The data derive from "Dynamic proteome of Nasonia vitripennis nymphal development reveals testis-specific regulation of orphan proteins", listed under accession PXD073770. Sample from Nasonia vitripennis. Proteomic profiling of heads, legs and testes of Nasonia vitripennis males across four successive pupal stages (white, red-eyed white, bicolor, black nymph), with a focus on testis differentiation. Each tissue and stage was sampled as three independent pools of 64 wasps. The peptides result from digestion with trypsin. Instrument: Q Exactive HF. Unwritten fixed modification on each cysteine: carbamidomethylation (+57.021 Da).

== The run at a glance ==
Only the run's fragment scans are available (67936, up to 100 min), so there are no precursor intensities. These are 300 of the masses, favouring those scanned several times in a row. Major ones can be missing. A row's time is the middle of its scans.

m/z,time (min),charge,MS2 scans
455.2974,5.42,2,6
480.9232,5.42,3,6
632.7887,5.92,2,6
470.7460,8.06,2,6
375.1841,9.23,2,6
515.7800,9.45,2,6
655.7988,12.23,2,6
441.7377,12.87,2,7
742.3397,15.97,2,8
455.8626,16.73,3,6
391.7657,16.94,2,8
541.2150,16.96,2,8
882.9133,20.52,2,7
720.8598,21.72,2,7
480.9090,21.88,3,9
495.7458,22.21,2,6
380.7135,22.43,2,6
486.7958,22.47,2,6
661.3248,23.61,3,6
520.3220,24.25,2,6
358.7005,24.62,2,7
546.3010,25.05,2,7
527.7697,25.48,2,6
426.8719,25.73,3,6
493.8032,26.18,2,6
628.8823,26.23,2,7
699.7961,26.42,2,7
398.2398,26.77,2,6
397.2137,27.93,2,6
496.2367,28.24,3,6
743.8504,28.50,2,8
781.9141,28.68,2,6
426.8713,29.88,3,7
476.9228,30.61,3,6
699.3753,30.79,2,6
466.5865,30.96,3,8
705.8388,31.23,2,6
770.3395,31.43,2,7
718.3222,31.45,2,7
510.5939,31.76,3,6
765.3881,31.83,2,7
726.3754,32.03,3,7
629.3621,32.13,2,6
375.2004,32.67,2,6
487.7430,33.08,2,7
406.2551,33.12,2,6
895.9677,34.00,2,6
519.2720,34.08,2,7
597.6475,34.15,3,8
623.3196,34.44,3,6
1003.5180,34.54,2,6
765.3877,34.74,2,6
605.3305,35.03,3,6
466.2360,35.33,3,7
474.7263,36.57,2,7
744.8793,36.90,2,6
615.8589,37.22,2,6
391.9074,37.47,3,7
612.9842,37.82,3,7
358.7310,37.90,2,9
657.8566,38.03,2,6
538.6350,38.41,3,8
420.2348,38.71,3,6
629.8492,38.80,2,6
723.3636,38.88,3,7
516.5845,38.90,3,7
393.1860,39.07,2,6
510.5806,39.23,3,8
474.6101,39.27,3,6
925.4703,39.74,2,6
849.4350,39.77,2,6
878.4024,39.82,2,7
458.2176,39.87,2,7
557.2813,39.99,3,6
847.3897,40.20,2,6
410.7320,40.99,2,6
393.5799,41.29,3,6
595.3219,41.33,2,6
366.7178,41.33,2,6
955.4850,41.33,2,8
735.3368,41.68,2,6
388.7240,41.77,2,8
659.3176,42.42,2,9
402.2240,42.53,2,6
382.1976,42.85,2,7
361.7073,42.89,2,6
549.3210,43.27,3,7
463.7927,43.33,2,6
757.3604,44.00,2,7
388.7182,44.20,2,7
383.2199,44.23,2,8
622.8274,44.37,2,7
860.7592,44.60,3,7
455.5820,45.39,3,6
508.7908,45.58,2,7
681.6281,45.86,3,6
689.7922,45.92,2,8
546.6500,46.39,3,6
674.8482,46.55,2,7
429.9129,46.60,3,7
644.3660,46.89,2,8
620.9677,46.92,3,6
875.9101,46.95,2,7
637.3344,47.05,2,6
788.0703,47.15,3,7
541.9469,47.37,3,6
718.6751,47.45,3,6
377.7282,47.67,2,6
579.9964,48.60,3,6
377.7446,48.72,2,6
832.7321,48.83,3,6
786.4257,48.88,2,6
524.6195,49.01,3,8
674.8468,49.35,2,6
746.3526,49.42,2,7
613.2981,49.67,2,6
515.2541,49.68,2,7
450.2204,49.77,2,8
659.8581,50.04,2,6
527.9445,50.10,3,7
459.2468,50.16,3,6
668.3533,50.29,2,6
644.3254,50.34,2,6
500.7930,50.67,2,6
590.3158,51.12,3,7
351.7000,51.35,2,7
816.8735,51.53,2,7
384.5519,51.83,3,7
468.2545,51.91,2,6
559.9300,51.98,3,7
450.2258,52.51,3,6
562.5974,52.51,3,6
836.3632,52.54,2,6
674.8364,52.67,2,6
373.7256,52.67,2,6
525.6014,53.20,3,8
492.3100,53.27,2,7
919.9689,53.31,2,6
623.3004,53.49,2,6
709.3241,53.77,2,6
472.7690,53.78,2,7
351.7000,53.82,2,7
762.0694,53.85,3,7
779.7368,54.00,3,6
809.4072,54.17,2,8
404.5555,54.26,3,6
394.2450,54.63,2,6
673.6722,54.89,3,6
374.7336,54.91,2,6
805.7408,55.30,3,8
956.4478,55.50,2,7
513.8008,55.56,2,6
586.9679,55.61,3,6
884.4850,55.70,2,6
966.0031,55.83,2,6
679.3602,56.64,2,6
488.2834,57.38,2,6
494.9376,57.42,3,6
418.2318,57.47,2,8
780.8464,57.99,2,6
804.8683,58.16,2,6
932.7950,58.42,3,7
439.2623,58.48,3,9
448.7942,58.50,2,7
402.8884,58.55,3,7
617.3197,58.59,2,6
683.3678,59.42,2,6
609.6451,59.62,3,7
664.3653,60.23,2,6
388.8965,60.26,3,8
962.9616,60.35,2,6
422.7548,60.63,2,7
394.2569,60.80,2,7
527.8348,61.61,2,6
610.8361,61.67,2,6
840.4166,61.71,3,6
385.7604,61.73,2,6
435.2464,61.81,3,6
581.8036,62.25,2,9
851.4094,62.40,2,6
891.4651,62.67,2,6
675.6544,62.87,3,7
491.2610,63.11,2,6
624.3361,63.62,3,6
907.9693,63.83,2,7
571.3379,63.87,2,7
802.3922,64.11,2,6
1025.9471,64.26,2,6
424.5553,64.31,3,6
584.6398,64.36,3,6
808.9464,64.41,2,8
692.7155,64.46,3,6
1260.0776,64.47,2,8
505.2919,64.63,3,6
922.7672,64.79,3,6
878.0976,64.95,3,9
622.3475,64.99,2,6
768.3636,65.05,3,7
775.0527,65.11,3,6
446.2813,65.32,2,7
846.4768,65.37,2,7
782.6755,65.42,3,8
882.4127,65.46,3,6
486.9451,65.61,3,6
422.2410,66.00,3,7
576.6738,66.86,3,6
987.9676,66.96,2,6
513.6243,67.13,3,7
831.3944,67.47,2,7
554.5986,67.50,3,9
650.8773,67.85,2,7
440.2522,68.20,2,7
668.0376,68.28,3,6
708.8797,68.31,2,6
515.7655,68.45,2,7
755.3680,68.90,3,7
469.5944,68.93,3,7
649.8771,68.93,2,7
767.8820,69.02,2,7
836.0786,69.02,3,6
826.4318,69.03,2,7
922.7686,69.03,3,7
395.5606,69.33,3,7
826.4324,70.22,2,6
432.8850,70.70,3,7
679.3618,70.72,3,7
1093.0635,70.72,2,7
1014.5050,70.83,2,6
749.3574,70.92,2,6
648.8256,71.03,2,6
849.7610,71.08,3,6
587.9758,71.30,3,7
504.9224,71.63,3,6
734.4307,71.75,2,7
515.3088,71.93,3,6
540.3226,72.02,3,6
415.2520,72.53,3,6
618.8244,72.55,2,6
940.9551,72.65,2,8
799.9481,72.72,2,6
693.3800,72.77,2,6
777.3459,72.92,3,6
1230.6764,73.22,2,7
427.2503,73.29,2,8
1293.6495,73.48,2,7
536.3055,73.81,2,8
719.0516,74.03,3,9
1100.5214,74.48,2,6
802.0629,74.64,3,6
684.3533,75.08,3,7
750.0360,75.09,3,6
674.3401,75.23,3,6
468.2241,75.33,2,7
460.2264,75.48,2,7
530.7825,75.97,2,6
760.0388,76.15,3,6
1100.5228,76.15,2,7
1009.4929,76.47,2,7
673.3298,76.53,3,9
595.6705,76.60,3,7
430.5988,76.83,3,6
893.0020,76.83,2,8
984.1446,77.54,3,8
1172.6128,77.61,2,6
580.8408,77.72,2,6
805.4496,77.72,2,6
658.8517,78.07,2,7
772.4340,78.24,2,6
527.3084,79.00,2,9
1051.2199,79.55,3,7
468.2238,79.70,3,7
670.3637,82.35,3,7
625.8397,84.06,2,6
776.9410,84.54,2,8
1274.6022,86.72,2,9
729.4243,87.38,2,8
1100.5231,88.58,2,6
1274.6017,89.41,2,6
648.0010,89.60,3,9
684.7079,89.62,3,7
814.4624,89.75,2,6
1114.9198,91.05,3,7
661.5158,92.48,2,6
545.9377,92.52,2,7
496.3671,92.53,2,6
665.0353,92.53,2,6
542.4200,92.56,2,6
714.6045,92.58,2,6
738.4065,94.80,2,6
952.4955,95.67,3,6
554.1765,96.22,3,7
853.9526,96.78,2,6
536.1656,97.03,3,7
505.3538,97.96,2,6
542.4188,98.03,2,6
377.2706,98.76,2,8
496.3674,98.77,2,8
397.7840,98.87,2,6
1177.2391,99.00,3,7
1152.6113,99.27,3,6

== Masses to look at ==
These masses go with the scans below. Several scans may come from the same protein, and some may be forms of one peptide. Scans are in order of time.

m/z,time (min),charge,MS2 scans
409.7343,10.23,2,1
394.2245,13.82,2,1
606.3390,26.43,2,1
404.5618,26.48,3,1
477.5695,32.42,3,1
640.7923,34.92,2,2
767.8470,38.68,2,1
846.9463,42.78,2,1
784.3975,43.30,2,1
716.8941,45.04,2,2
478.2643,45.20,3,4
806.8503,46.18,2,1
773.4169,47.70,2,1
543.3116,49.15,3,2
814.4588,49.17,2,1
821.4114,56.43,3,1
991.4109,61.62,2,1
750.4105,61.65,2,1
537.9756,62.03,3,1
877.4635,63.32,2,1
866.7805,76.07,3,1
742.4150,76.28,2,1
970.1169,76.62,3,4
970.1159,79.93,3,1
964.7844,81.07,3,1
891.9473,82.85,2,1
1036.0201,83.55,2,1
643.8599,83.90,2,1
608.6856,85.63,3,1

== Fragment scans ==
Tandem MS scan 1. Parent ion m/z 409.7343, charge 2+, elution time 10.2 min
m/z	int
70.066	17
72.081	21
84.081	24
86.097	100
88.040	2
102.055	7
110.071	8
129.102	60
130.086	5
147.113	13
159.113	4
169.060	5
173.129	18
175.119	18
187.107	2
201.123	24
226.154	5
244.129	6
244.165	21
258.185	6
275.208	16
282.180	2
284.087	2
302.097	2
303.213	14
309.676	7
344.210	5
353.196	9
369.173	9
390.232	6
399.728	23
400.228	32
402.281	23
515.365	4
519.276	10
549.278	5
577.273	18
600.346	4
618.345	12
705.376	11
Peaks accounted for: 147.113 (y1 +K) | 275.208 (y2 +K) | 390.232 (y3 +D) | 519.276 (y4 +E) | 618.345 (y5 +V) | 309.676 (y5 2+) | 705.376 (y6 +S) | 353.196 (y6 2+) | 201.123 (b2 +LS) | 129.102 (y1-H2O) | 130.086 (y1-NH3) | 282.180 (b3-H2O) | 173.129 (a2) | 159.113 (internal SV-CO) | 187.107 (internal SV) | 244.129 (internal DK) | 72.081 (V immonium) | 84.081 (K-NH3 immonium) | 86.097 (L/I immonium) | 88.040 (D immonium) | 102.055 (E immonium)
Candidate sequences:
  LSVEDKK [99%]
Protein: Cytochrome c oxidase subunit 4 (100117406, A0A7M7QN29)

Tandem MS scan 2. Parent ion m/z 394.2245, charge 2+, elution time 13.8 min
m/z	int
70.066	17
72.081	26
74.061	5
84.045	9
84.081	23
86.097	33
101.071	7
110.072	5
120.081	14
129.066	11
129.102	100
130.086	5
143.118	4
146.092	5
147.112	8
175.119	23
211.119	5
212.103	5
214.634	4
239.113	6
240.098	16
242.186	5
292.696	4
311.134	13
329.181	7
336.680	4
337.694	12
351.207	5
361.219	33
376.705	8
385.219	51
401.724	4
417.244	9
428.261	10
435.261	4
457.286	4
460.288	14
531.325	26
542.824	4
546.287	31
Peaks accounted for: 175.119 (y1 +R) | 361.219 (y3 +SV) | 460.288 (y4 +V) | 531.325 (y5 +A) | 239.113 (b2-H2O) | 240.098 (b2-NH3) | 311.134 (b3-NH3) | 101.071 (a1) | 385.219 (p-H2O 2+) | 72.081 (V immonium) | 84.045 (Q-NH3 immonium)
Candidate sequences:
  QQAVSVR [99%]
Protein: ABC transporter G family member 20 (A0A7M7QH09)

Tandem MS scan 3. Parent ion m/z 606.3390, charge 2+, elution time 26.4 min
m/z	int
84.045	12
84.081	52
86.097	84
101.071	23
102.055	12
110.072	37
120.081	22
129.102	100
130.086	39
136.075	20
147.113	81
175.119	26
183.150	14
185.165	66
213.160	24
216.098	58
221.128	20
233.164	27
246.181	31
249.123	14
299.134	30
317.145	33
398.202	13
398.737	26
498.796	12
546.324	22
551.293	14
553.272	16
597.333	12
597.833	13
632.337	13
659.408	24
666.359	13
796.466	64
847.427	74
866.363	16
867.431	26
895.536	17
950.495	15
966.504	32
Peaks accounted for: 147.113 (y1 +K) | 246.181 (y2 +V) | 546.324 (y5 +SNV) | 659.408 (y6 +L) | 796.466 (y7 +H) | 398.737 (y7 2+) | 895.536 (y8 +V) | 498.796 (y9 2+ +T) | 216.098 (b2 +TN) | 317.145 (b3 +T) | 553.272 (b5 +VH) | 666.359 (b6 +L) | 867.431 (b8 +SN) | 966.504 (b9 +V) | 129.102 (y1-H2O) | 130.086 (y1-NH3) | 299.134 (b3-H2O) | 398.202 (b4-H2O) | 597.333 (p-H2O 2+) | 84.081 (K-NH3 immonium) | 86.097 (L/I immonium) | 110.072 (H immonium) | 597.833 (p-H2O 2+ isotope)
Candidate sequences:
  TNTVHLSNVVK [99%]
Protein: Putative alpha-L-fucosidase (100121222, A0A7M7LJH5)

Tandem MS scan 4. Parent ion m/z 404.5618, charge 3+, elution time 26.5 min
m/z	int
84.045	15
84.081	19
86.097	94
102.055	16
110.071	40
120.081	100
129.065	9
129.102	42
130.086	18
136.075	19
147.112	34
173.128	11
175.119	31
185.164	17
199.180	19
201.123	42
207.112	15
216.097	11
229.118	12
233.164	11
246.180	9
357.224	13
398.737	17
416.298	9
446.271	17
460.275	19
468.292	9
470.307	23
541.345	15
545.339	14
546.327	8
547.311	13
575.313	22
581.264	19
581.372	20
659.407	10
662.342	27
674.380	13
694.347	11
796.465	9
The same neutral mass as scan 3, at another charge and at about the same time. The peaks in common include that scan's b2, y1, y2, y5, y6, y7 and y7 2+.
Peaks accounted for: 147.112 (y1 +K) | 246.180 (y2 +V) | 173.128 (y3 2+ +V) | 546.327 (y5 +SN) | 659.407 (y6 +L) | 796.465 (y7 +H) | 398.737 (y7 2+) | 216.097 (b2 +TN) | 129.102 (y1-H2O) | 130.086 (y1-NH3) | 84.081 (K-NH3 immonium) | 86.097 (L/I immonium) | 110.071 (H immonium)
Candidate sequences:
  TNTVHLSNVVK [99%]
Protein: Putative alpha-L-fucosidase (100121222, A0A7M7LJH5)

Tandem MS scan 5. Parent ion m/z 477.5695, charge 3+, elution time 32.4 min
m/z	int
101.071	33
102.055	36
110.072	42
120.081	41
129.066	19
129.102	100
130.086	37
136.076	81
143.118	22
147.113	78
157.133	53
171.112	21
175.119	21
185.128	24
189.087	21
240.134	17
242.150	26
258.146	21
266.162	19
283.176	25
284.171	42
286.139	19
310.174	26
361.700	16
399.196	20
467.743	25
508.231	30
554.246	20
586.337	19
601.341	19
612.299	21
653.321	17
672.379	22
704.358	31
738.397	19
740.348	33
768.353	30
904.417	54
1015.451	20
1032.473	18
Peaks accounted for: none
Candidate sequences: not identified

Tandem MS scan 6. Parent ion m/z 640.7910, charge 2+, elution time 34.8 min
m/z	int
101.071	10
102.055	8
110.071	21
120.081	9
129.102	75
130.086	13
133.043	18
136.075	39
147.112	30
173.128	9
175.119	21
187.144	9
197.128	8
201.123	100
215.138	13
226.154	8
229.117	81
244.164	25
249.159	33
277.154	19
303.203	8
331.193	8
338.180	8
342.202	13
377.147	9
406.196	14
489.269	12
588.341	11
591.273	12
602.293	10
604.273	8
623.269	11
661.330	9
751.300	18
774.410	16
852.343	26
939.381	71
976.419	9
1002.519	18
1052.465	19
Peaks accounted for: 147.112 (y1 +K) | 591.273 (y5) | 751.300 (y6 +C) | 852.343 (y7 +T) | 939.381 (y8 +S) | 1052.465 (y9 +L) | 229.117 (b2 +DL) | 342.202 (b3 +L) | 129.102 (y1-H2O) | 130.086 (y1-NH3) | 201.123 (a2) | 101.071 (Q immonium) | 133.043 (C(cam) immonium)
Candidate sequences:
  DLLSTCDQNSK [99%]
Protein: ABC transporter G family member 20 (A0A7M7QH09)

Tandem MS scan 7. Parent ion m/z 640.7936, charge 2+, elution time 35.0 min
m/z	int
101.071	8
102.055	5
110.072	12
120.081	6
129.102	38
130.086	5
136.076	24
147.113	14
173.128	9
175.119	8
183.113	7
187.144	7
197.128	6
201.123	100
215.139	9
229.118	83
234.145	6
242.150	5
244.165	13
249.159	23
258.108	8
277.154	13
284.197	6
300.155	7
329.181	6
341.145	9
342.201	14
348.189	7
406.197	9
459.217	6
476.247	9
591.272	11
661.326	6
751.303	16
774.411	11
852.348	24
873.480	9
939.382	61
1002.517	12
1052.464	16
Same precursor as scan 6 and at about the same time. Recurring here: scan 6's b2, b3, y1, y5, y6, y7, y8 and y9.
Peaks accounted for: 147.113 (y1 +K) | 234.145 (y2 +S) | 348.189 (y3 +N) | 476.247 (y4 +Q) | 591.272 (y5 +D) | 751.303 (y6 +C) | 852.348 (y7 +T) | 939.382 (y8 +S) | 1052.464 (y9 +L) | 229.118 (b2 +DL) | 342.201 (b3 +L) | 129.102 (y1-H2O) | 130.086 (y1-NH3) | 459.217 (y4-NH3) | 201.123 (a2) | 101.071 (Q immonium)
Candidate sequences:
  DLLSTCDQNSK [99%]
Protein: ABC transporter G family member 20 (A0A7M7QH09)

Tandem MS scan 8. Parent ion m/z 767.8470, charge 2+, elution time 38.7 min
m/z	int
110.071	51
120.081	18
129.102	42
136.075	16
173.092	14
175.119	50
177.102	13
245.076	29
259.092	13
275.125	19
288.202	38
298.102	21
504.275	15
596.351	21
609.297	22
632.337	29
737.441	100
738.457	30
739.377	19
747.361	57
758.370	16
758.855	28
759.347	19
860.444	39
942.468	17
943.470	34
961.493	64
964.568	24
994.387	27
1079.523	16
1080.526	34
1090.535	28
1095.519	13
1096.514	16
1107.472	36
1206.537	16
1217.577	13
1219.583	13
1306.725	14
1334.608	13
Peaks accounted for: 175.119 (y1 +R) | 288.202 (y2 +I) | 504.275 (y4 +SE) | 632.337 (y5 +Q) | 747.361 (y6 +D) | 860.444 (y7 +L) | 961.493 (y8 +T) | 1090.535 (y9 +E) | 1219.583 (y10 +E) | 1334.608 (y11 +D) | 298.102 (b3-H2O) | 173.092 (a2) | 245.076 (internal DE) | 259.092 (internal EE)
Candidate sequences:
  EADEETLDQSEIR [99%]
Protein: ABC transporter G family member 20 (A0A7M7QH09)

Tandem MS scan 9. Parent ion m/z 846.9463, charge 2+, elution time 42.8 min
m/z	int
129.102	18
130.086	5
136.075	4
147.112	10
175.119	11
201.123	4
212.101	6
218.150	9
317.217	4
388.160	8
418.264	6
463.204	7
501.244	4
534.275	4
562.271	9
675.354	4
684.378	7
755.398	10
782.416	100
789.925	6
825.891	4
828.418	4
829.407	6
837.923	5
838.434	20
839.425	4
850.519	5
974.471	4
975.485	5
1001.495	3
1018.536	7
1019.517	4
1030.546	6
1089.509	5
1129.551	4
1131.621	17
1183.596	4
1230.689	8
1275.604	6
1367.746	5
Peaks accounted for: 147.112 (y1 +K) | 218.150 (y2 +A) | 317.217 (y3 +V) | 418.264 (y4 +T) | 1018.536 (y9) | 1131.621 (y10 +I) | 1230.689 (y11 +V) | 1367.746 (y12 +H) | 684.378 (y12 2+) | 789.925 (y14 2+ +PN) | 212.101 (b2 +NP) | 463.204 (b4 +NH) | 562.271 (b5 +V) | 675.354 (b6 +I) | 1030.546 (b9 +QNL) | 1275.604 (b11 +NM) | 129.102 (y1-H2O) | 130.086 (y1-NH3) | 201.123 (y2-NH3) | 1001.495 (y9-NH3) | 534.275 (a5) | 838.434 (p-NH3 2+)
Candidate sequences:
  NPNHVIQNLNMTVAK [99%]
Protein: ABC transporter G family member 20 (A0A7M7QH09)

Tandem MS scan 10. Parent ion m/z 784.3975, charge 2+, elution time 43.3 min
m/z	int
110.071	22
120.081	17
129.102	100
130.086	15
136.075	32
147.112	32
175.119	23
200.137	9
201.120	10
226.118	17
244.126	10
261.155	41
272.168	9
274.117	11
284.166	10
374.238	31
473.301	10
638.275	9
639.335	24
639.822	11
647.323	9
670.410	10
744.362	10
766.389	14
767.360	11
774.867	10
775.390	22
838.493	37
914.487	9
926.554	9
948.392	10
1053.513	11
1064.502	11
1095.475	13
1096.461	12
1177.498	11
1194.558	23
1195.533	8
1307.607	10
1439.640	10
Peaks accounted for: 147.112 (y1 +K) | 261.155 (y2 +N) | 374.238 (y3 +L) | 473.301 (y4 +V) | 1095.475 (b9) | 1194.558 (b10 +V) | 129.102 (y1-H2O) | 130.086 (y1-NH3) | 244.126 (y2-NH3) | 226.118 (b2-NH3) | 775.390 (p-H2O 2+) | 120.081 (F immonium)
Candidate sequences:
  KNNFNTDNFVLNK [90%]
Protein: Putative alpha-L-fucosidase (100121222, A0A7M7LJH5)

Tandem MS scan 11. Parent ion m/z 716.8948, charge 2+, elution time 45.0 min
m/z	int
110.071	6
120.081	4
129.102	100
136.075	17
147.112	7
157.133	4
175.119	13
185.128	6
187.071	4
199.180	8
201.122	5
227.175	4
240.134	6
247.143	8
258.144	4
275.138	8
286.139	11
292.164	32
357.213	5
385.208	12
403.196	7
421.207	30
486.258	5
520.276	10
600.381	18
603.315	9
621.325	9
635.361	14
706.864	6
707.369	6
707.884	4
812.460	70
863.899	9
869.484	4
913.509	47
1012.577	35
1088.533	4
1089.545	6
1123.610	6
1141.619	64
Peaks accounted for: 175.119 (y1 +R) | 600.381 (y5) | 812.460 (y7 +PD) | 913.509 (y8 +T) | 1012.577 (y9 +V) | 1141.619 (y10 +E) | 635.361 (y11 2+ +K) | 292.164 (b2 +YK) | 421.207 (b3 +E) | 520.276 (b4 +V) | 621.325 (b5 +T) | 1123.610 (y10-H2O) | 275.138 (b2-NH3) | 403.196 (b3-H2O) | 603.315 (b5-H2O) | 707.884 (p-H2O 2+) | 157.133 (internal AL-CO) | 185.128 (internal AL) | 201.122 (internal VT) | 240.134 (internal KE-H2O) | 258.144 (internal KE) | 357.213 (internal KEV) | 136.075 (Y immonium)
Candidate sequences:
  YKEVTPDIQALR [99%]
Protein: Cytochrome c oxidase subunit 4 (100117406, A0A7M7QN29)

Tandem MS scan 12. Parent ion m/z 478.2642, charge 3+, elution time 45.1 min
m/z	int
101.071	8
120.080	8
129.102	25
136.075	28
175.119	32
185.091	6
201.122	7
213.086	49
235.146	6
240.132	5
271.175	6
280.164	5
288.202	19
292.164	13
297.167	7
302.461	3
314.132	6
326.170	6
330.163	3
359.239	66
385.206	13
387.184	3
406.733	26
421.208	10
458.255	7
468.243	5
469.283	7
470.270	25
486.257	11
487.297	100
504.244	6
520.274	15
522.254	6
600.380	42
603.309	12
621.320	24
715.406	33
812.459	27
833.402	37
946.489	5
The same neutral mass as scan 11, at another charge and at about the same time. Shared peaks include that scan's b2, b3, b4, b5, y1, y5 and y7.
Peaks accounted for: 175.119 (y1 +R) | 288.202 (y2 +L) | 359.239 (y3 +A) | 487.297 (y4 +Q) | 600.380 (y5 +I) | 715.406 (y6 +D) | 812.459 (y7 +P) | 406.733 (y7 2+) | 292.164 (b2 +YK) | 421.208 (b3 +E) | 520.274 (b4 +V) | 621.320 (b5 +T) | 833.402 (b7 +PD) | 946.489 (b8 +I) | 271.175 (y2-NH3) | 469.283 (y4-H2O) | 470.270 (y4-NH3) | 603.309 (b5-H2O) | 185.091 (internal PD-CO) | 201.122 (internal VT) | 213.086 (internal PD) | 314.132 (internal TPD) | 326.170 (internal PDI) | 330.163 (internal EVT) | 458.255 (internal KEVT) | 101.071 (Q immonium) | 136.075 (Y immonium)
Candidate sequences:
  YKEVTPDIQALR [98%]
Protein: Cytochrome c oxidase subunit 4 (100117406, A0A7M7QN29)

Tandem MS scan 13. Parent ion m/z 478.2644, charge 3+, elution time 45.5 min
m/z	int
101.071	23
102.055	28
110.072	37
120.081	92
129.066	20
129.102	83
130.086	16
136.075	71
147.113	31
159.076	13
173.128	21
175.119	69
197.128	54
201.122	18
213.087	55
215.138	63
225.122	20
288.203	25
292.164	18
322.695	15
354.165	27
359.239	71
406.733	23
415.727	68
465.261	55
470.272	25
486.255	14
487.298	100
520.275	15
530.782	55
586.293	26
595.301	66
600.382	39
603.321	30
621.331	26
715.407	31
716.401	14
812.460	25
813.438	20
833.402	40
The same precursor as scan 12 and at about the same time. The peaks in common include scan 12's y1, y2, y3, y4, y5, y6, y7 and y7 2+.
Peaks accounted for: 175.119 (y1 +R) | 288.203 (y2 +L) | 359.239 (y3 +A) | 487.298 (y4 +Q) | 600.382 (y5 +I) | 715.407 (y6 +D) | 812.460 (y7 +P) | 406.733 (y7 2+) | 292.164 (b2 +YK) | 520.275 (b4 +EV) | 833.402 (b7 +TPD) | 470.272 (y4-NH3) | 101.071 (Q immonium) | 102.055 (E immonium) | 136.075 (Y immonium)
Candidate sequences:
  YKEVTPDIQALR [99%]
Protein: Cytochrome c oxidase subunit 4 (100117406, A0A7M7QN29)

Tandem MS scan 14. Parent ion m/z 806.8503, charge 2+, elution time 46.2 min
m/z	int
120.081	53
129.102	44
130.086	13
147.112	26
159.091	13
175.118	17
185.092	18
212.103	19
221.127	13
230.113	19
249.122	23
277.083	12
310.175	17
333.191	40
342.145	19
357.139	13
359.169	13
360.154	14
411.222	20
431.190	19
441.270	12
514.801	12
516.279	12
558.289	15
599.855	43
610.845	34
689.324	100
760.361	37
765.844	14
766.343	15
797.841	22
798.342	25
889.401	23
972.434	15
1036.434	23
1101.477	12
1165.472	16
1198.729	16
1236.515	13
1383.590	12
Peaks accounted for: 147.112 (y1 +K) | 333.191 (y2 +W) | 689.324 (y6) | 760.361 (y7 +A) | 889.401 (y8 +E) | 1036.434 (y9 +M(+15.99)) | 1236.515 (y11 +AE) | 1383.590 (y12 +F) | 230.113 (b2 +QT) | 1165.472 (b11) | 129.102 (y1-H2O) | 130.086 (y1-NH3) | 972.434 (y9-CH4SO) | 1101.477 (y10-CH4SO) | 212.103 (b2-H2O) | 359.169 (b3-H2O) | 360.154 (b3-NH3) | 431.190 (b4-NH3) | 797.841 (p-H2O 2+) | 798.342 (p-NH3 2+) | 185.092 (internal PS) | 221.127 (internal TF-CO) | 249.122 (internal TF) | 277.083 (internal EM(+15.99)) | 357.139 (internal PSGD) | 120.081 (F immonium) | 159.091 (W immonium)
Candidate sequences:
  QTFAEM(+15.99)EAPSGDWK [99%]
Protein: Cytochrome c oxidase subunit 4 (100117406, A0A7M7QN29)

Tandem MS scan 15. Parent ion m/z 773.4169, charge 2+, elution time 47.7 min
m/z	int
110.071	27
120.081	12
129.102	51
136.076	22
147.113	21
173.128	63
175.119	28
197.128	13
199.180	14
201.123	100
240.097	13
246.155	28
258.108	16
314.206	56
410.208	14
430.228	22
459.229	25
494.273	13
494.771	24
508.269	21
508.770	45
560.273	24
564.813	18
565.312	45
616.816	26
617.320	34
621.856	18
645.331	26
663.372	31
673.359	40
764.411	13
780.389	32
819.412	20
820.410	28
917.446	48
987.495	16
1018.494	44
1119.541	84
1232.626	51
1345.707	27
Peaks accounted for: 175.119 (y1 +R) | 246.155 (y2 +A) | 617.320 (y5 +IEE) | 780.389 (y6 +Y) | 917.446 (y7 +H) | 459.229 (y7 2+) | 1018.494 (y8 +T) | 1119.541 (y9 +T) | 560.273 (y9 2+) | 1232.626 (y10 +I) | 616.816 (y10 2+) | 1345.707 (y11 +I) | 673.359 (y11 2+) | 201.123 (b2 +TV) | 314.206 (b3 +I) | 173.128 (a2) | 764.411 (p-H2O 2+) | 110.071 (H immonium) | 136.076 (Y immonium)
Candidate sequences:
  TVIITTHYIEEAR [99%]
Protein: ABC transporter G family member 20 (A0A7M7QH09)

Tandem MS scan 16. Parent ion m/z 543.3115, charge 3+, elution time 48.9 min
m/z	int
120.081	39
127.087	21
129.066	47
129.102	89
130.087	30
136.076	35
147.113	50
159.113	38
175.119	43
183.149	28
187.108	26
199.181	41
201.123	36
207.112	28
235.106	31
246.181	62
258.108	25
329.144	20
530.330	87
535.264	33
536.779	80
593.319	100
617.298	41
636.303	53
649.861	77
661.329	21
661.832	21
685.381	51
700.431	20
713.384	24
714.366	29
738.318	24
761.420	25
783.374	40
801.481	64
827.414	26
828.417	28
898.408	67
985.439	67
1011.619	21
Peaks accounted for: 147.113 (y1 +K) | 530.330 (y5) | 700.431 (y7 +GL) | 801.481 (y8 +T) | 1011.619 (y10 +PI) | 617.298 (b5) | 129.102 (y1-H2O) | 130.087 (y1-NH3) | 199.181 (a2)
Candidate sequences:
  LLDM(+15.99)QPITGLPGTKK [90%]
Protein: Cytochrome c oxidase subunit 4 (100117406, A0A7M7QN29)

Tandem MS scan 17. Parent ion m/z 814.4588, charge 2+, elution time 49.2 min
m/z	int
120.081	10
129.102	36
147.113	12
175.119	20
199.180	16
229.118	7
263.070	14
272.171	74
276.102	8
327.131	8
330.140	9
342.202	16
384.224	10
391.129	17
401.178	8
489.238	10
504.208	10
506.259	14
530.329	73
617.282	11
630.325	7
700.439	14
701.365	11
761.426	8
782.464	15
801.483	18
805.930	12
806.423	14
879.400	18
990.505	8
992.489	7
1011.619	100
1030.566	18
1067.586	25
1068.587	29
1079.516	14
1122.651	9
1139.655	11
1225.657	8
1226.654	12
Same neutral mass as scan 16, at another charge and at about the same time. The peaks in common include that scan's y1, y5, y7, y8 and y10.
Peaks accounted for: 147.113 (y1 +K) | 530.329 (y5) | 700.439 (y7 +GL) | 801.483 (y8 +T) | 1011.619 (y10 +PI) | 342.202 (b3 +LLD) | 489.238 (b4 +M(+15.99)) | 129.102 (y1-H2O) | 1122.651 (y11-NH3) | 199.180 (a2) | 384.224 (internal PGTK) | 391.129 (internal DM(+15.99)Q)
Candidate sequences:
  LLDM(+15.99)QPITGLPGTKK [99%]
Protein: Cytochrome c oxidase subunit 4 (100117406, A0A7M7QN29)
Probably mixed in: NSQASAPNLIAATDPR, charge 2, m/z 813.42; its peaks: 175.119 (y1) | 272.171 (y2) | 330.140 (b3) | 401.178 (b4) | 630.325 (y6) | 1067.586 (y10) | 1225.657 (y12)

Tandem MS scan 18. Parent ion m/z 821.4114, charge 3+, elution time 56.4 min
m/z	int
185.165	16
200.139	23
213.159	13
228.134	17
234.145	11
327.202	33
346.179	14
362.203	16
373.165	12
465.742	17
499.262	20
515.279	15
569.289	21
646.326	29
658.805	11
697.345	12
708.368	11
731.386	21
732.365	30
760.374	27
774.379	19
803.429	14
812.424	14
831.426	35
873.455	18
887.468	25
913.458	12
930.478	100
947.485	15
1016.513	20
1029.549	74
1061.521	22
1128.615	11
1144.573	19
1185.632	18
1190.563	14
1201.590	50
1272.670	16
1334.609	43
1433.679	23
Peaks accounted for: 234.145 (y2 +SK) | 362.203 (y3 +Q) | 499.262 (y4 +H) | 646.326 (y5 +F) | 760.374 (y6 +N) | 873.455 (y7 +L) | 930.478 (y8 +G) | 465.742 (y8 2+) | 1029.549 (y9 +V) | 515.279 (y9 2+) | 1128.615 (y10 +V) | 1185.632 (y11 +G) | 1272.670 (y12 +S) | 569.289 (b5) | 732.365 (b6 +Y) | 831.426 (b7 +V) | 1061.521 (b9 +TE) | 1190.563 (b10 +E) | 1334.609 (b12 +SG) | 1433.679 (b13 +V) | 913.458 (y8-NH3) | 658.805 (b12-H2O 2+) | 803.429 (a7) | 200.139 (internal LN-CO) | 228.134 (internal LN)
Candidate sequences:
  KDEPVYVTEESGVVGLNFHQSK [99%]
Protein: ABC transporter G family member 20 (A0A7M7QH09)

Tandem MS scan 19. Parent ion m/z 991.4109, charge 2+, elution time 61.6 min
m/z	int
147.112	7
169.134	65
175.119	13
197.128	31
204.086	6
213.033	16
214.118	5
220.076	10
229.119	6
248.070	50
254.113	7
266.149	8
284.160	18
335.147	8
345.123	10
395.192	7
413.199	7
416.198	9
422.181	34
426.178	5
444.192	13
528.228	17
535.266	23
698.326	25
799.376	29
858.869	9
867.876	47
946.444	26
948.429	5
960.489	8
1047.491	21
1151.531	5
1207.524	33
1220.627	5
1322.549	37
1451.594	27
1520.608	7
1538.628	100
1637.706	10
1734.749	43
Peaks accounted for: 175.119 (y1 +R) | 335.147 (y2 +C) | 422.181 (y3 +S) | 535.266 (y4 +L) | 698.326 (y5 +Y) | 799.376 (y6 +T) | 946.444 (y7 +F) | 1047.491 (y8 +T) | 1207.524 (y9 +C) | 1322.549 (y10 +D) | 1451.594 (y11 +E) | 1538.628 (y12 +S) | 1637.706 (y13 +V) | 1734.749 (y14 +P) | 867.876 (y14 2+) | 248.070 (b2 +SC) | 345.123 (b3 +P) | 444.192 (b4 +V) | 1520.608 (y12-H2O) | 858.869 (y14-H2O 2+) | 426.178 (b4-H2O) | 220.076 (a2) | 416.198 (a4) | 169.134 (internal PV-CO) | 197.128 (internal PV) | 266.149 (internal PVS-H2O) | 284.160 (internal PVS) | 528.228 (internal PVSED)
Candidate sequences:
  SCPVSEDCTFTYLSCR [99%]
Protein: ABC transporter G family member 20 (A0A7M7QH09)

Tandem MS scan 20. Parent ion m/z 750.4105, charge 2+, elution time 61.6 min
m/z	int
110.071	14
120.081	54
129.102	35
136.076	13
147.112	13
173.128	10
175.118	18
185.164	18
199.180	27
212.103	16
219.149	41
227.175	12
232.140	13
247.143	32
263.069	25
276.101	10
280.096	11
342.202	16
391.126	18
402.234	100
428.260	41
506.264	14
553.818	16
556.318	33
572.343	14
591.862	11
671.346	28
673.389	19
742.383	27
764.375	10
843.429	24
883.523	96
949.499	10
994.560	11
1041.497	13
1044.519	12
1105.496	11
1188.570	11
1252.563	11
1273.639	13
Compared with scan 17, the neutral mass is about 128.10 Da lighter. Shared peaks include that scan's b3 and y1. Moved by the same mass: scan 17's y5 to 402.234 (y4 here), y7 to 572.343 (y6 here), y8 to 673.389 (y7 here), y10 to 883.523 (y9 here).
Peaks accounted for: 147.112 (y1 +K) | 402.234 (y4 +PGT) | 572.343 (y6 +GL) | 673.389 (y7 +T) | 883.523 (y9 +PI) | 1273.639 (y12 +DM(+15.99)Q) | 227.175 (b2 +LL) | 342.202 (b3 +D) | 129.102 (y1-H2O) | 994.560 (y10-NH3) | 199.180 (a2) | 391.126 (internal DM(+15.99)Q)
Candidate sequences:
  LLDM(+15.99)QPITGLPGTK [99%]
Protein: Cytochrome c oxidase subunit 4 (100117406, A0A7M7QN29)

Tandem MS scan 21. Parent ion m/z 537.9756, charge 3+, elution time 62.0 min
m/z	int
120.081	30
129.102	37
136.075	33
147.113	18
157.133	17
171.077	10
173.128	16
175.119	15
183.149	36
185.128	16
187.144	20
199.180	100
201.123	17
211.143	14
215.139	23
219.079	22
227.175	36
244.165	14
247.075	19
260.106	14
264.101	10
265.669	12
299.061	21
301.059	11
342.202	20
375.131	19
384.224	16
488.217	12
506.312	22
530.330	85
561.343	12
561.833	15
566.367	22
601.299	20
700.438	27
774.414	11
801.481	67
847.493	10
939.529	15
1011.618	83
Against scan 17, this peptide measures about 16.00 Da lighter. The peaks in common include scan 17's b3, y1, y5, y7, y8 and y10.
Peaks accounted for: 147.113 (y1 +K) | 530.330 (y5) | 265.669 (y5 2+) | 700.438 (y7 +GL) | 801.481 (y8 +T) | 1011.618 (y10 +PI) | 506.312 (y10 2+) | 227.175 (b2 +LL) | 342.202 (b3 +D) | 601.299 (b5 +MQ) | 129.102 (y1-H2O) | 561.833 (y11-NH3 2+) | 199.180 (a2) | 183.149 (internal PI-CO) | 187.144 (internal IT-CO) | 211.143 (internal PI) | 215.139 (internal IT) | 219.079 (internal DM-CO) | 247.075 (internal DM) | 260.106 (internal MQ) | 375.131 (internal DMQ) | 384.224 (internal PGTK) | 488.217 (internal LDMQ)
Candidate sequences:
  LLDMQPITGLPGTKK [99%]
Protein: Cytochrome c oxidase subunit 4 (100117406, A0A7M7QN29)

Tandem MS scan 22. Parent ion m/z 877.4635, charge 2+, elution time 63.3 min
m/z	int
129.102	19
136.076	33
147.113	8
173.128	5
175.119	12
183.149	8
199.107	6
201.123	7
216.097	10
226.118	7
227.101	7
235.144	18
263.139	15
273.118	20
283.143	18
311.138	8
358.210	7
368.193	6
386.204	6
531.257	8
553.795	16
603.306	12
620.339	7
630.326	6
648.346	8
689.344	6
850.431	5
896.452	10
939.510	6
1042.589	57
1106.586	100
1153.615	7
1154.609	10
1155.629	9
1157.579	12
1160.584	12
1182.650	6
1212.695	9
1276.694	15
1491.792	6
Peaks accounted for: 175.119 (y1 +R) | 896.452 (y8) | 1106.586 (y10 +PL) | 553.795 (y10 2+) | 1276.694 (y12 +GL) | 1491.792 (y14 +SQ) | 263.139 (b2 +YV) | 358.210 (y3-NH3) | 1042.589 (y10-CH4SO) | 1212.695 (y12-CH4SO) | 630.326 (b6-H2O) | 235.144 (a2) | 173.128 (internal SL-CO) | 201.123 (internal SL) | 216.097 (internal SQ) | 273.118 (internal SQG) | 386.204 (internal SQGL) | 136.076 (Y immonium)
Candidate sequences:
  YVSQGLPLTM(+15.99)ATTSLR [90%]
Protein: ABC transporter G family member 20 (A0A7M7QH09)

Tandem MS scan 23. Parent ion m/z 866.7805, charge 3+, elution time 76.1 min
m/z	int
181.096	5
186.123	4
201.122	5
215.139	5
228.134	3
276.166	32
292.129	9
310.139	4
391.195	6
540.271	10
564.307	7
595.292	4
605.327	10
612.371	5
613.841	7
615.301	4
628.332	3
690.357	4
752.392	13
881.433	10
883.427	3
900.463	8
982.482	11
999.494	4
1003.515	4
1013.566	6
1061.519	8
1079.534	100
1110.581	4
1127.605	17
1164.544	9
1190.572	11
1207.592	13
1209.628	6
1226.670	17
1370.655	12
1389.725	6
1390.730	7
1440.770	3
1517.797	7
Peaks accounted for: none
Candidate sequences: unassigned
A peptide near this m/z would explain some peaks: VKVDGLSNSLNVYQPTEFTIDTR, charge 3, m/z 866.11; its peaks: 276.166 (y2) | 391.195 (y3) | 605.327 (y5) | 612.371 (b6) | 752.392 (y6) | 881.433 (y7) | 982.482 (y8) | 1013.566 (b10) | 1079.534 (y9) | 1127.605 (b11) | 1207.592 (y10) | 1226.670 (b12) | 1370.655 (y11) | 1517.797 (b14)

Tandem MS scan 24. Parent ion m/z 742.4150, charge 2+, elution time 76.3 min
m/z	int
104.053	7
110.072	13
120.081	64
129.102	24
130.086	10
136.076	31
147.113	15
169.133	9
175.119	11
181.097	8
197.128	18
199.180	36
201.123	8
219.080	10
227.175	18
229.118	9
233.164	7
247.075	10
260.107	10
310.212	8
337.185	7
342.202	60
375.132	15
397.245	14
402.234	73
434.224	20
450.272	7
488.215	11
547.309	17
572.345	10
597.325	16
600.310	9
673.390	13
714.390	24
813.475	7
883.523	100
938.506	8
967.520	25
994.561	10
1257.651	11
Against scan 20, this peptide measures about 15.99 Da lighter. The peaks in common include scan 20's b2, b3, y1, y4, y6, y7 and y9. Shifted by that mass: scan 20's y12 to 1257.651.
Peaks accounted for: 147.113 (y1 +K) | 402.234 (y4 +PGT) | 572.345 (y6 +GL) | 673.390 (y7 +T) | 883.523 (y9 +PI) | 1257.651 (y12 +DMQ) | 227.175 (b2 +LL) | 342.202 (b3 +D) | 129.102 (y1-H2O) | 130.086 (y1-NH3) | 994.561 (y10-NH3) | 199.180 (a2) | 201.123 (internal LD-CO) | 219.080 (internal DM-CO) | 229.118 (internal LD) | 247.075 (internal DM) | 260.107 (internal MQ) | 375.132 (internal DMQ) | 488.215 (internal LDMQ) | 104.053 (M immonium)
Candidate sequences:
  LLDMQPITGLPGTK [99%]
Protein: Cytochrome c oxidase subunit 4 (100117406, A0A7M7QN29)

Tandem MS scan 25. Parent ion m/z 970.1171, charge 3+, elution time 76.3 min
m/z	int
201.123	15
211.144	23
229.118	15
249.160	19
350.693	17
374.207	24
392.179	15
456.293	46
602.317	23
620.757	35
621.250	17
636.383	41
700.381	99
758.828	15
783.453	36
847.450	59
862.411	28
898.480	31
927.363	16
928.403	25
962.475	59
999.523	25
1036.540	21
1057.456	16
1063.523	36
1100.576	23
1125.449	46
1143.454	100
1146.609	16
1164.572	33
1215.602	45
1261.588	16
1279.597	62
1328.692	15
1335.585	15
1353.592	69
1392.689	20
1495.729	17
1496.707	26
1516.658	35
Peaks accounted for: 456.293 (y4) | 700.381 (y6 +PM(+15.99)) | 350.693 (y6 2+) | 847.450 (y7 +F) | 962.475 (y8 +D) | 1063.523 (y9 +T) | 1164.572 (y10 +T) | 1279.597 (y11 +D) | 1392.689 (y12 +I) | 229.118 (b2 +EV) | 1143.454 (b10) | 620.757 (b11 2+ +P) | 1353.592 (b12 +I) | 1516.658 (b13 +Y) | 758.828 (b13 2+) | 636.383 (y6-CH4SO) | 783.453 (y7-CH4SO) | 898.480 (y8-CH4SO) | 999.523 (y9-CH4SO) | 1100.576 (y10-CH4SO) | 1215.602 (y11-CH4SO) | 1261.588 (y11-H2O) | 1328.692 (y12-CH4SO) | 1125.449 (b10-H2O) | 1335.585 (b12-H2O) | 201.123 (a2) | 211.144 (internal PI) | 374.207 (internal PIY) | 392.179 (internal YID) | 602.317 (internal PIYID)
Candidate sequences:
  EVVCHGMNSEPIYIDTTDFPM(+15.99)PAIR [99%]
Protein: Cytochrome c oxidase subunit 4 (100117406, A0A7M7QN29)

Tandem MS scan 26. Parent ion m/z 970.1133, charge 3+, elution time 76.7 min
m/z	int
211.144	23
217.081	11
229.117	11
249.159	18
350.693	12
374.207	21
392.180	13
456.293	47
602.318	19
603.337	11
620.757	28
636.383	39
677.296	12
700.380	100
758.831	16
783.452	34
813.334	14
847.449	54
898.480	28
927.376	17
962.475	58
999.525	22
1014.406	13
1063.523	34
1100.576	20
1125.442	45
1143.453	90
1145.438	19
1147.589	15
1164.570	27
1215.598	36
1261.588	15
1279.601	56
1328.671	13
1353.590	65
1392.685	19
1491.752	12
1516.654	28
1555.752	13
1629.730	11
Same precursor as scan 25 and at about the same time. The peaks in common include that scan's y6, y6 2+, y7, y8, y9, y10, y11 and y12.
Peaks accounted for: 456.293 (y4) | 700.380 (y6 +PM(+15.99)) | 350.693 (y6 2+) | 847.449 (y7 +F) | 962.475 (y8 +D) | 1063.523 (y9 +T) | 1164.570 (y10 +T) | 1279.601 (y11 +D) | 1392.685 (y12 +I) | 1555.752 (y13 +Y) | 229.117 (b2 +EV) | 813.334 (b7) | 927.376 (b8 +N) | 1014.406 (b9 +S) | 1143.453 (b10 +E) | 620.757 (b11 2+ +P) | 1353.590 (b12 +I) | 677.296 (b12 2+) | 1516.654 (b13 +Y) | 758.831 (b13 2+) | 1629.730 (b14 +I) | 636.383 (y6-CH4SO) | 783.452 (y7-CH4SO) | 898.480 (y8-CH4SO) | 999.525 (y9-CH4SO) | 1100.576 (y10-CH4SO) | 1215.598 (y11-CH4SO) | 1261.588 (y11-H2O) | 1491.752 (y13-CH4SO) | 1125.442 (b10-H2O) | 211.144 (internal PI) | 217.081 (internal SE) | 374.207 (internal PIY) | 392.180 (internal YID) | 602.318 (internal PIYID)
Candidate sequences:
  EVVCHGMNSEPIYIDTTDFPM(+15.99)PAIR [99%]
Protein: Cytochrome c oxidase subunit 4 (100117406, A0A7M7QN29)

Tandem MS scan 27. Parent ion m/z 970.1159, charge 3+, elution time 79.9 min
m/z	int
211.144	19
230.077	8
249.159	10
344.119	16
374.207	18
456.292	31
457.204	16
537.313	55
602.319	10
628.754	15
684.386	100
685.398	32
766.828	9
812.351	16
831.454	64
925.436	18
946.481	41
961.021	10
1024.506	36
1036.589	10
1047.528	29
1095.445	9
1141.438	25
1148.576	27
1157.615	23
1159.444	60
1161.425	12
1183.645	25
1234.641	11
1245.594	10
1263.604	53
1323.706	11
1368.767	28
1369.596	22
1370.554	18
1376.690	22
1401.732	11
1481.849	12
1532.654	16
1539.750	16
Peaks accounted for: 456.292 (y4) | 684.386 (y6 +PM) | 831.454 (y7 +F) | 946.481 (y8 +D) | 1047.528 (y9 +T) | 1148.576 (y10 +T) | 1263.604 (y11 +D) | 1376.690 (y12 +I) | 1539.750 (y13 +Y) | 1159.444 (b10) | 628.754 (b11 2+ +P) | 1369.596 (b12 +I) | 1532.654 (b13 +Y) | 766.828 (b13 2+) | 1245.594 (y11-H2O) | 1095.445 (b10-CH4SO) | 1141.438 (b10-H2O) | 211.144 (internal PI) | 374.207 (internal PIY) | 602.319 (internal PIYID)
Candidate sequences:
  EVVCHGM(+15.99)NSEPIYIDTTDFPMPAIR [90%]
Protein: Cytochrome c oxidase subunit 4 (100117406, A0A7M7QN29)

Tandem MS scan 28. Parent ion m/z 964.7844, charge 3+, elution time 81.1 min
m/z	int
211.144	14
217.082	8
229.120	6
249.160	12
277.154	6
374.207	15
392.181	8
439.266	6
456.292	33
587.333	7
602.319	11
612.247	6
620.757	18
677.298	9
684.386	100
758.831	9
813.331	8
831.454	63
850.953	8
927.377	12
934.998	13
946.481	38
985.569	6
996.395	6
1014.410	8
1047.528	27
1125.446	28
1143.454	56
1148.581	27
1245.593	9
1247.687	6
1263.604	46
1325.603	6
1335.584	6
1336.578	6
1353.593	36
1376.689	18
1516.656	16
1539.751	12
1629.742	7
Against scan 26, this peptide measures about 15.99 Da lighter. The peaks in common include that scan's b10, b11 2+, b12, b12 2+, b13, b13 2+, b14 and y4. Moved by the same mass: that scan's y6 to 684.386, y7 to 831.454, y8 to 946.481, y9 to 1047.528, y10 to 1148.581.
Peaks accounted for: 456.292 (y4) | 587.333 (y5 +M) | 684.386 (y6 +P) | 831.454 (y7 +F) | 946.481 (y8 +D) | 1047.528 (y9 +T) | 1148.581 (y10 +T) | 1263.604 (y11 +D) | 1376.689 (y12 +I) | 1539.751 (y13 +Y) | 229.120 (b2 +EV) | 813.331 (b7) | 927.377 (b8 +N) | 1014.410 (b9 +S) | 1143.454 (b10 +E) | 620.757 (b11 2+ +P) | 1353.593 (b12 +I) | 677.298 (b12 2+) | 1516.656 (b13 +Y) | 758.831 (b13 2+) | 1629.742 (b14 +I) | 439.266 (y4-NH3) | 1245.593 (y11-H2O) | 996.395 (b9-H2O) | 1125.446 (b10-H2O) | 612.247 (b11-NH3 2+) | 1335.584 (b12-H2O) | 1325.603 (a12) | 211.144 (internal PI) | 217.082 (internal SE) | 249.160 (internal IY-CO) | 277.154 (internal IY) | 374.207 (internal PIY) | 392.181 (internal YID) | 602.319 (internal PIYID) | 1336.578 (b12-H2O isotope)
Candidate sequences:
  EVVCHGMNSEPIYIDTTDFPMPAIR [99%]
Protein: Cytochrome c oxidase subunit 4 (100117406, A0A7M7QN29)

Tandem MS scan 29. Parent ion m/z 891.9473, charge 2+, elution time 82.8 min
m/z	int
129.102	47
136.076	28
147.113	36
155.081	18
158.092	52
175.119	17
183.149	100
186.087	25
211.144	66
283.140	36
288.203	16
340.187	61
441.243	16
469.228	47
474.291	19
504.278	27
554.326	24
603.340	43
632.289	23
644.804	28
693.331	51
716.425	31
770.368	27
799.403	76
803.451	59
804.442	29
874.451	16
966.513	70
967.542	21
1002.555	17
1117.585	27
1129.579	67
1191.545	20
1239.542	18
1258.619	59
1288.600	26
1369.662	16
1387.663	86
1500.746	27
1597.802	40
Peaks accounted for: 147.113 (y1 +K) | 474.291 (y4 +DLV) | 603.340 (y5 +E) | 716.425 (y6 +L) | 803.451 (y7 +S) | 966.513 (y8 +Y) | 1129.579 (y9 +Y) | 1258.619 (y10 +E) | 1387.663 (y11 +E) | 1500.746 (y12 +L) | 1597.802 (y13 +P) | 799.403 (y13 2+) | 186.087 (b2 +NA) | 283.140 (b3 +P) | 129.102 (y1-H2O) | 1369.662 (y11-H2O) | 158.092 (a2) | 183.149 (internal PL-CO) | 211.144 (internal PL) | 340.187 (internal PLE) | 469.228 (internal PLEE) | 632.289 (internal PLEEY) | 136.076 (Y immonium)
Candidate sequences:
  NAPLEEYYSLEDLVK [99%]
Protein: Putative alpha-L-fucosidase (100121222, A0A7M7LJH5)

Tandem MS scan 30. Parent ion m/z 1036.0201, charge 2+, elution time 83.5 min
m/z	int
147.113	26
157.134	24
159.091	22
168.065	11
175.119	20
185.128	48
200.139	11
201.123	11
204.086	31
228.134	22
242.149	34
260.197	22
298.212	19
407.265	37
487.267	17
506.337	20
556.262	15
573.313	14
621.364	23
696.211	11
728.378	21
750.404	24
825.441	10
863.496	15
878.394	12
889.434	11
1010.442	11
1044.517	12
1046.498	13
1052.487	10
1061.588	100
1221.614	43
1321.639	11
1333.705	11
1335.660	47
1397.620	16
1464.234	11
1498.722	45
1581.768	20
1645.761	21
Peaks accounted for: 147.113 (y1 +K) | 260.197 (y2 +L) | 407.265 (y3 +F) | 506.337 (y4 +V) | 621.364 (y5 +D) | 750.404 (y6 +E) | 1061.588 (y9 +PTL) | 1221.614 (y10 +C) | 1335.660 (y11 +N) | 1498.722 (y12 +Y) | 1645.761 (y13 +M(+15.99)) | 185.128 (b2 +AL) | 298.212 (b3 +L) | 1010.442 (b8) | 1321.639 (b11 +PTL) | 1581.768 (y13-CH4SO) | 157.134 (a2) | 242.149 (internal LQ) | 556.262 (internal PTLED)
Candidate sequences:
  ALLQM(+15.99)YNCPTLEDVFLK [99%]
Protein: ABC transporter G family member 20 (A0A7M7QH09)

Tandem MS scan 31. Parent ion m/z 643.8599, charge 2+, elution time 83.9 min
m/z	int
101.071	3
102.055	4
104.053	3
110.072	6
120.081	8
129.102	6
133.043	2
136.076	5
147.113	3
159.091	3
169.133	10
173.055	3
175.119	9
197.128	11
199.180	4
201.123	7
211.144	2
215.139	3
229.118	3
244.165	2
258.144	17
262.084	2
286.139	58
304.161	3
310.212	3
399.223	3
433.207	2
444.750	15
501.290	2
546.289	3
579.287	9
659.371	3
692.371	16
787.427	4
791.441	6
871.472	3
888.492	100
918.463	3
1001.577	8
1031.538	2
Peaks accounted for: 175.119 (y1 +R) | 304.161 (y2 +E) | 579.287 (y4 +FQ) | 692.371 (y5 +I) | 791.441 (y6 +V) | 888.492 (y7 +P) | 444.750 (y7 2+) | 1001.577 (y8 +I) | 501.290 (y8 2+) | 173.055 (b2 +DG) | 286.139 (b3 +I) | 399.223 (b4 +I) | 871.472 (y7-NH3) | 258.144 (a3) | 169.133 (internal PV-CO) | 197.128 (internal PV) | 211.144 (internal IP) | 310.212 (internal IPV) | 101.071 (Q immonium) | 102.055 (E immonium) | 120.081 (F immonium)
Candidate sequences:
  DGIIPVIFQER [99%]
Protein: Putative alpha-L-fucosidase (100121222, A0A7M7LJH5)

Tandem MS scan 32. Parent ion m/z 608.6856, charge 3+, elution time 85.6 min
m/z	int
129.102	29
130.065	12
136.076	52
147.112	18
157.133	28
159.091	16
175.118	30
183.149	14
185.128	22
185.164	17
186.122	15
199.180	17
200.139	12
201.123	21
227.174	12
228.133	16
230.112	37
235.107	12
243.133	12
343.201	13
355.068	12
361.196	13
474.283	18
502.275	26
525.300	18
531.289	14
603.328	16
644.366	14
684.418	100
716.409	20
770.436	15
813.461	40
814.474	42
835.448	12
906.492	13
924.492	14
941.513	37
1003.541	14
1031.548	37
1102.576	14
Peaks accounted for: 175.118 (y1 +R) | 361.196 (y2 +W) | 474.283 (y3 +I) | 684.418 (y5 +PL) | 813.461 (y6 +E) | 941.513 (y7 +Q) | 230.112 (b2 +TQ) | 343.201 (b3 +I) | 770.436 (b7) | 924.492 (y7-NH3) | 525.300 (b5-H2O) | 159.091 (W immonium)
Candidate sequences:
  TQISILNIQEPLIWR [99%]
Protein: Putative alpha-L-fucosidase (100121222, A0A7M7LJH5)

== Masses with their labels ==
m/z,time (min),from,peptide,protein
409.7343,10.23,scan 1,LSVEDKK,Cytochrome c oxidase subunit 4 (A0A7M7QN29)
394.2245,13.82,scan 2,QQAVSVR,ABC transporter G family member 20 (A0A7M7QH09)
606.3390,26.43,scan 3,TNTVHLSNVVK,Putative alpha-L-fucosidase (A0A7M7LJH5)
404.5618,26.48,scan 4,TNTVHLSNVVK,Putative alpha-L-fucosidase (A0A7M7LJH5)
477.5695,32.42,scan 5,no label,-
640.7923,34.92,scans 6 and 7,DLLSTCDQNSK,ABC transporter G family member 20 (A0A7M7QH09)
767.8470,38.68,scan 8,EADEETLDQSEIR,ABC transporter G family member 20 (A0A7M7QH09)
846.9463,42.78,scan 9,NPNHVIQNLNMTVAK,ABC transporter G family member 20 (A0A7M7QH09)
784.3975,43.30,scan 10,KNNFNTDNFVLNK,Putative alpha-L-fucosidase (A0A7M7LJH5)
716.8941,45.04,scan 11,YKEVTPDIQALR,Cytochrome c oxidase subunit 4 (A0A7M7QN29)
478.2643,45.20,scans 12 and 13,YKEVTPDIQALR,Cytochrome c oxidase subunit 4 (A0A7M7QN29)
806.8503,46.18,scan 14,QTFAEM(+15.99)EAPSGDWK,Cytochrome c oxidase subunit 4 (A0A7M7QN29)
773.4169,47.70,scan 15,TVIITTHYIEEAR,ABC transporter G family member 20 (A0A7M7QH09)
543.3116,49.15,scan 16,LLDM(+15.99)QPITGLPGTKK,Cytochrome c oxidase subunit 4 (A0A7M7QN29)
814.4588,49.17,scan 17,LLDM(+15.99)QPITGLPGTKK,Cytochrome c oxidase subunit 4 (A0A7M7QN29)
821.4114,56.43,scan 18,KDEPVYVTEESGVVGLNFHQSK,ABC transporter G family member 20 (A0A7M7QH09)
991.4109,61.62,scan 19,SCPVSEDCTFTYLSCR,ABC transporter G family member 20 (A0A7M7QH09)
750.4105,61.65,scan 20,LLDM(+15.99)QPITGLPGTK,Cytochrome c oxidase subunit 4 (A0A7M7QN29)
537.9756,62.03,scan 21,LLDMQPITGLPGTKK,Cytochrome c oxidase subunit 4 (A0A7M7QN29)
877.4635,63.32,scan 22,YVSQGLPLTM(+15.99)ATTSLR,ABC transporter G family member 20 (A0A7M7QH09)
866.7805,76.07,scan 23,no label,-
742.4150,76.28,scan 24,LLDMQPITGLPGTK,Cytochrome c oxidase subunit 4 (A0A7M7QN29)
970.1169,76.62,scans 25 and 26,EVVCHGMNSEPIYIDTTDFPM(+15.99)PAIR,Cytochrome c oxidase subunit 4 (A0A7M7QN29)
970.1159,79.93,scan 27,EVVCHGM(+15.99)NSEPIYIDTTDFPMPAIR,Cytochrome c oxidase subunit 4 (A0A7M7QN29)
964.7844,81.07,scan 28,EVVCHGMNSEPIYIDTTDFPMPAIR,Cytochrome c oxidase subunit 4 (A0A7M7QN29)
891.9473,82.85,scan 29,NAPLEEYYSLEDLVK,Putative alpha-L-fucosidase (A0A7M7LJH5)
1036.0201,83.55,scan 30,ALLQM(+15.99)YNCPTLEDVFLK,ABC transporter G family member 20 (A0A7M7QH09)
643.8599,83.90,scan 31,DGIIPVIFQER,Putative alpha-L-fucosidase (A0A7M7LJH5)
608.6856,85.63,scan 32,TQISILNIQEPLIWR,Putative alpha-L-fucosidase (A0A7M7LJH5)

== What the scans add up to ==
- Scans 1, 11, 12, 13, 14, 16, 17, 20, 21, 24, 25, 26, 27 and 28: 6 peptides of Cytochrome c oxidase subunit 4 (100117406, A0A7M7QN29). These scans cover residues 33-69, 79-85, 94-107 and 153-167 of its 167 residues.
- Scans 2, 6, 7, 8, 9, 15, 18, 19, 22 and 30: 9 peptides of ABC transporter G family member 20 (A0A7M7QH09). These scans cover residues 81-87, 98-112, 271-283, 304-320, 351-372, 479-494, 547-559, 587-597 and 760-775 of its 816 residues.
- Scans 3, 4, 10, 29, 31 and 32: 5 peptides of Putative alpha-L-fucosidase (100121222, A0A7M7LJH5). These scans cover residues 210-222, 321-335, 356-366, 418-428 and 433-447 of its 477 residues.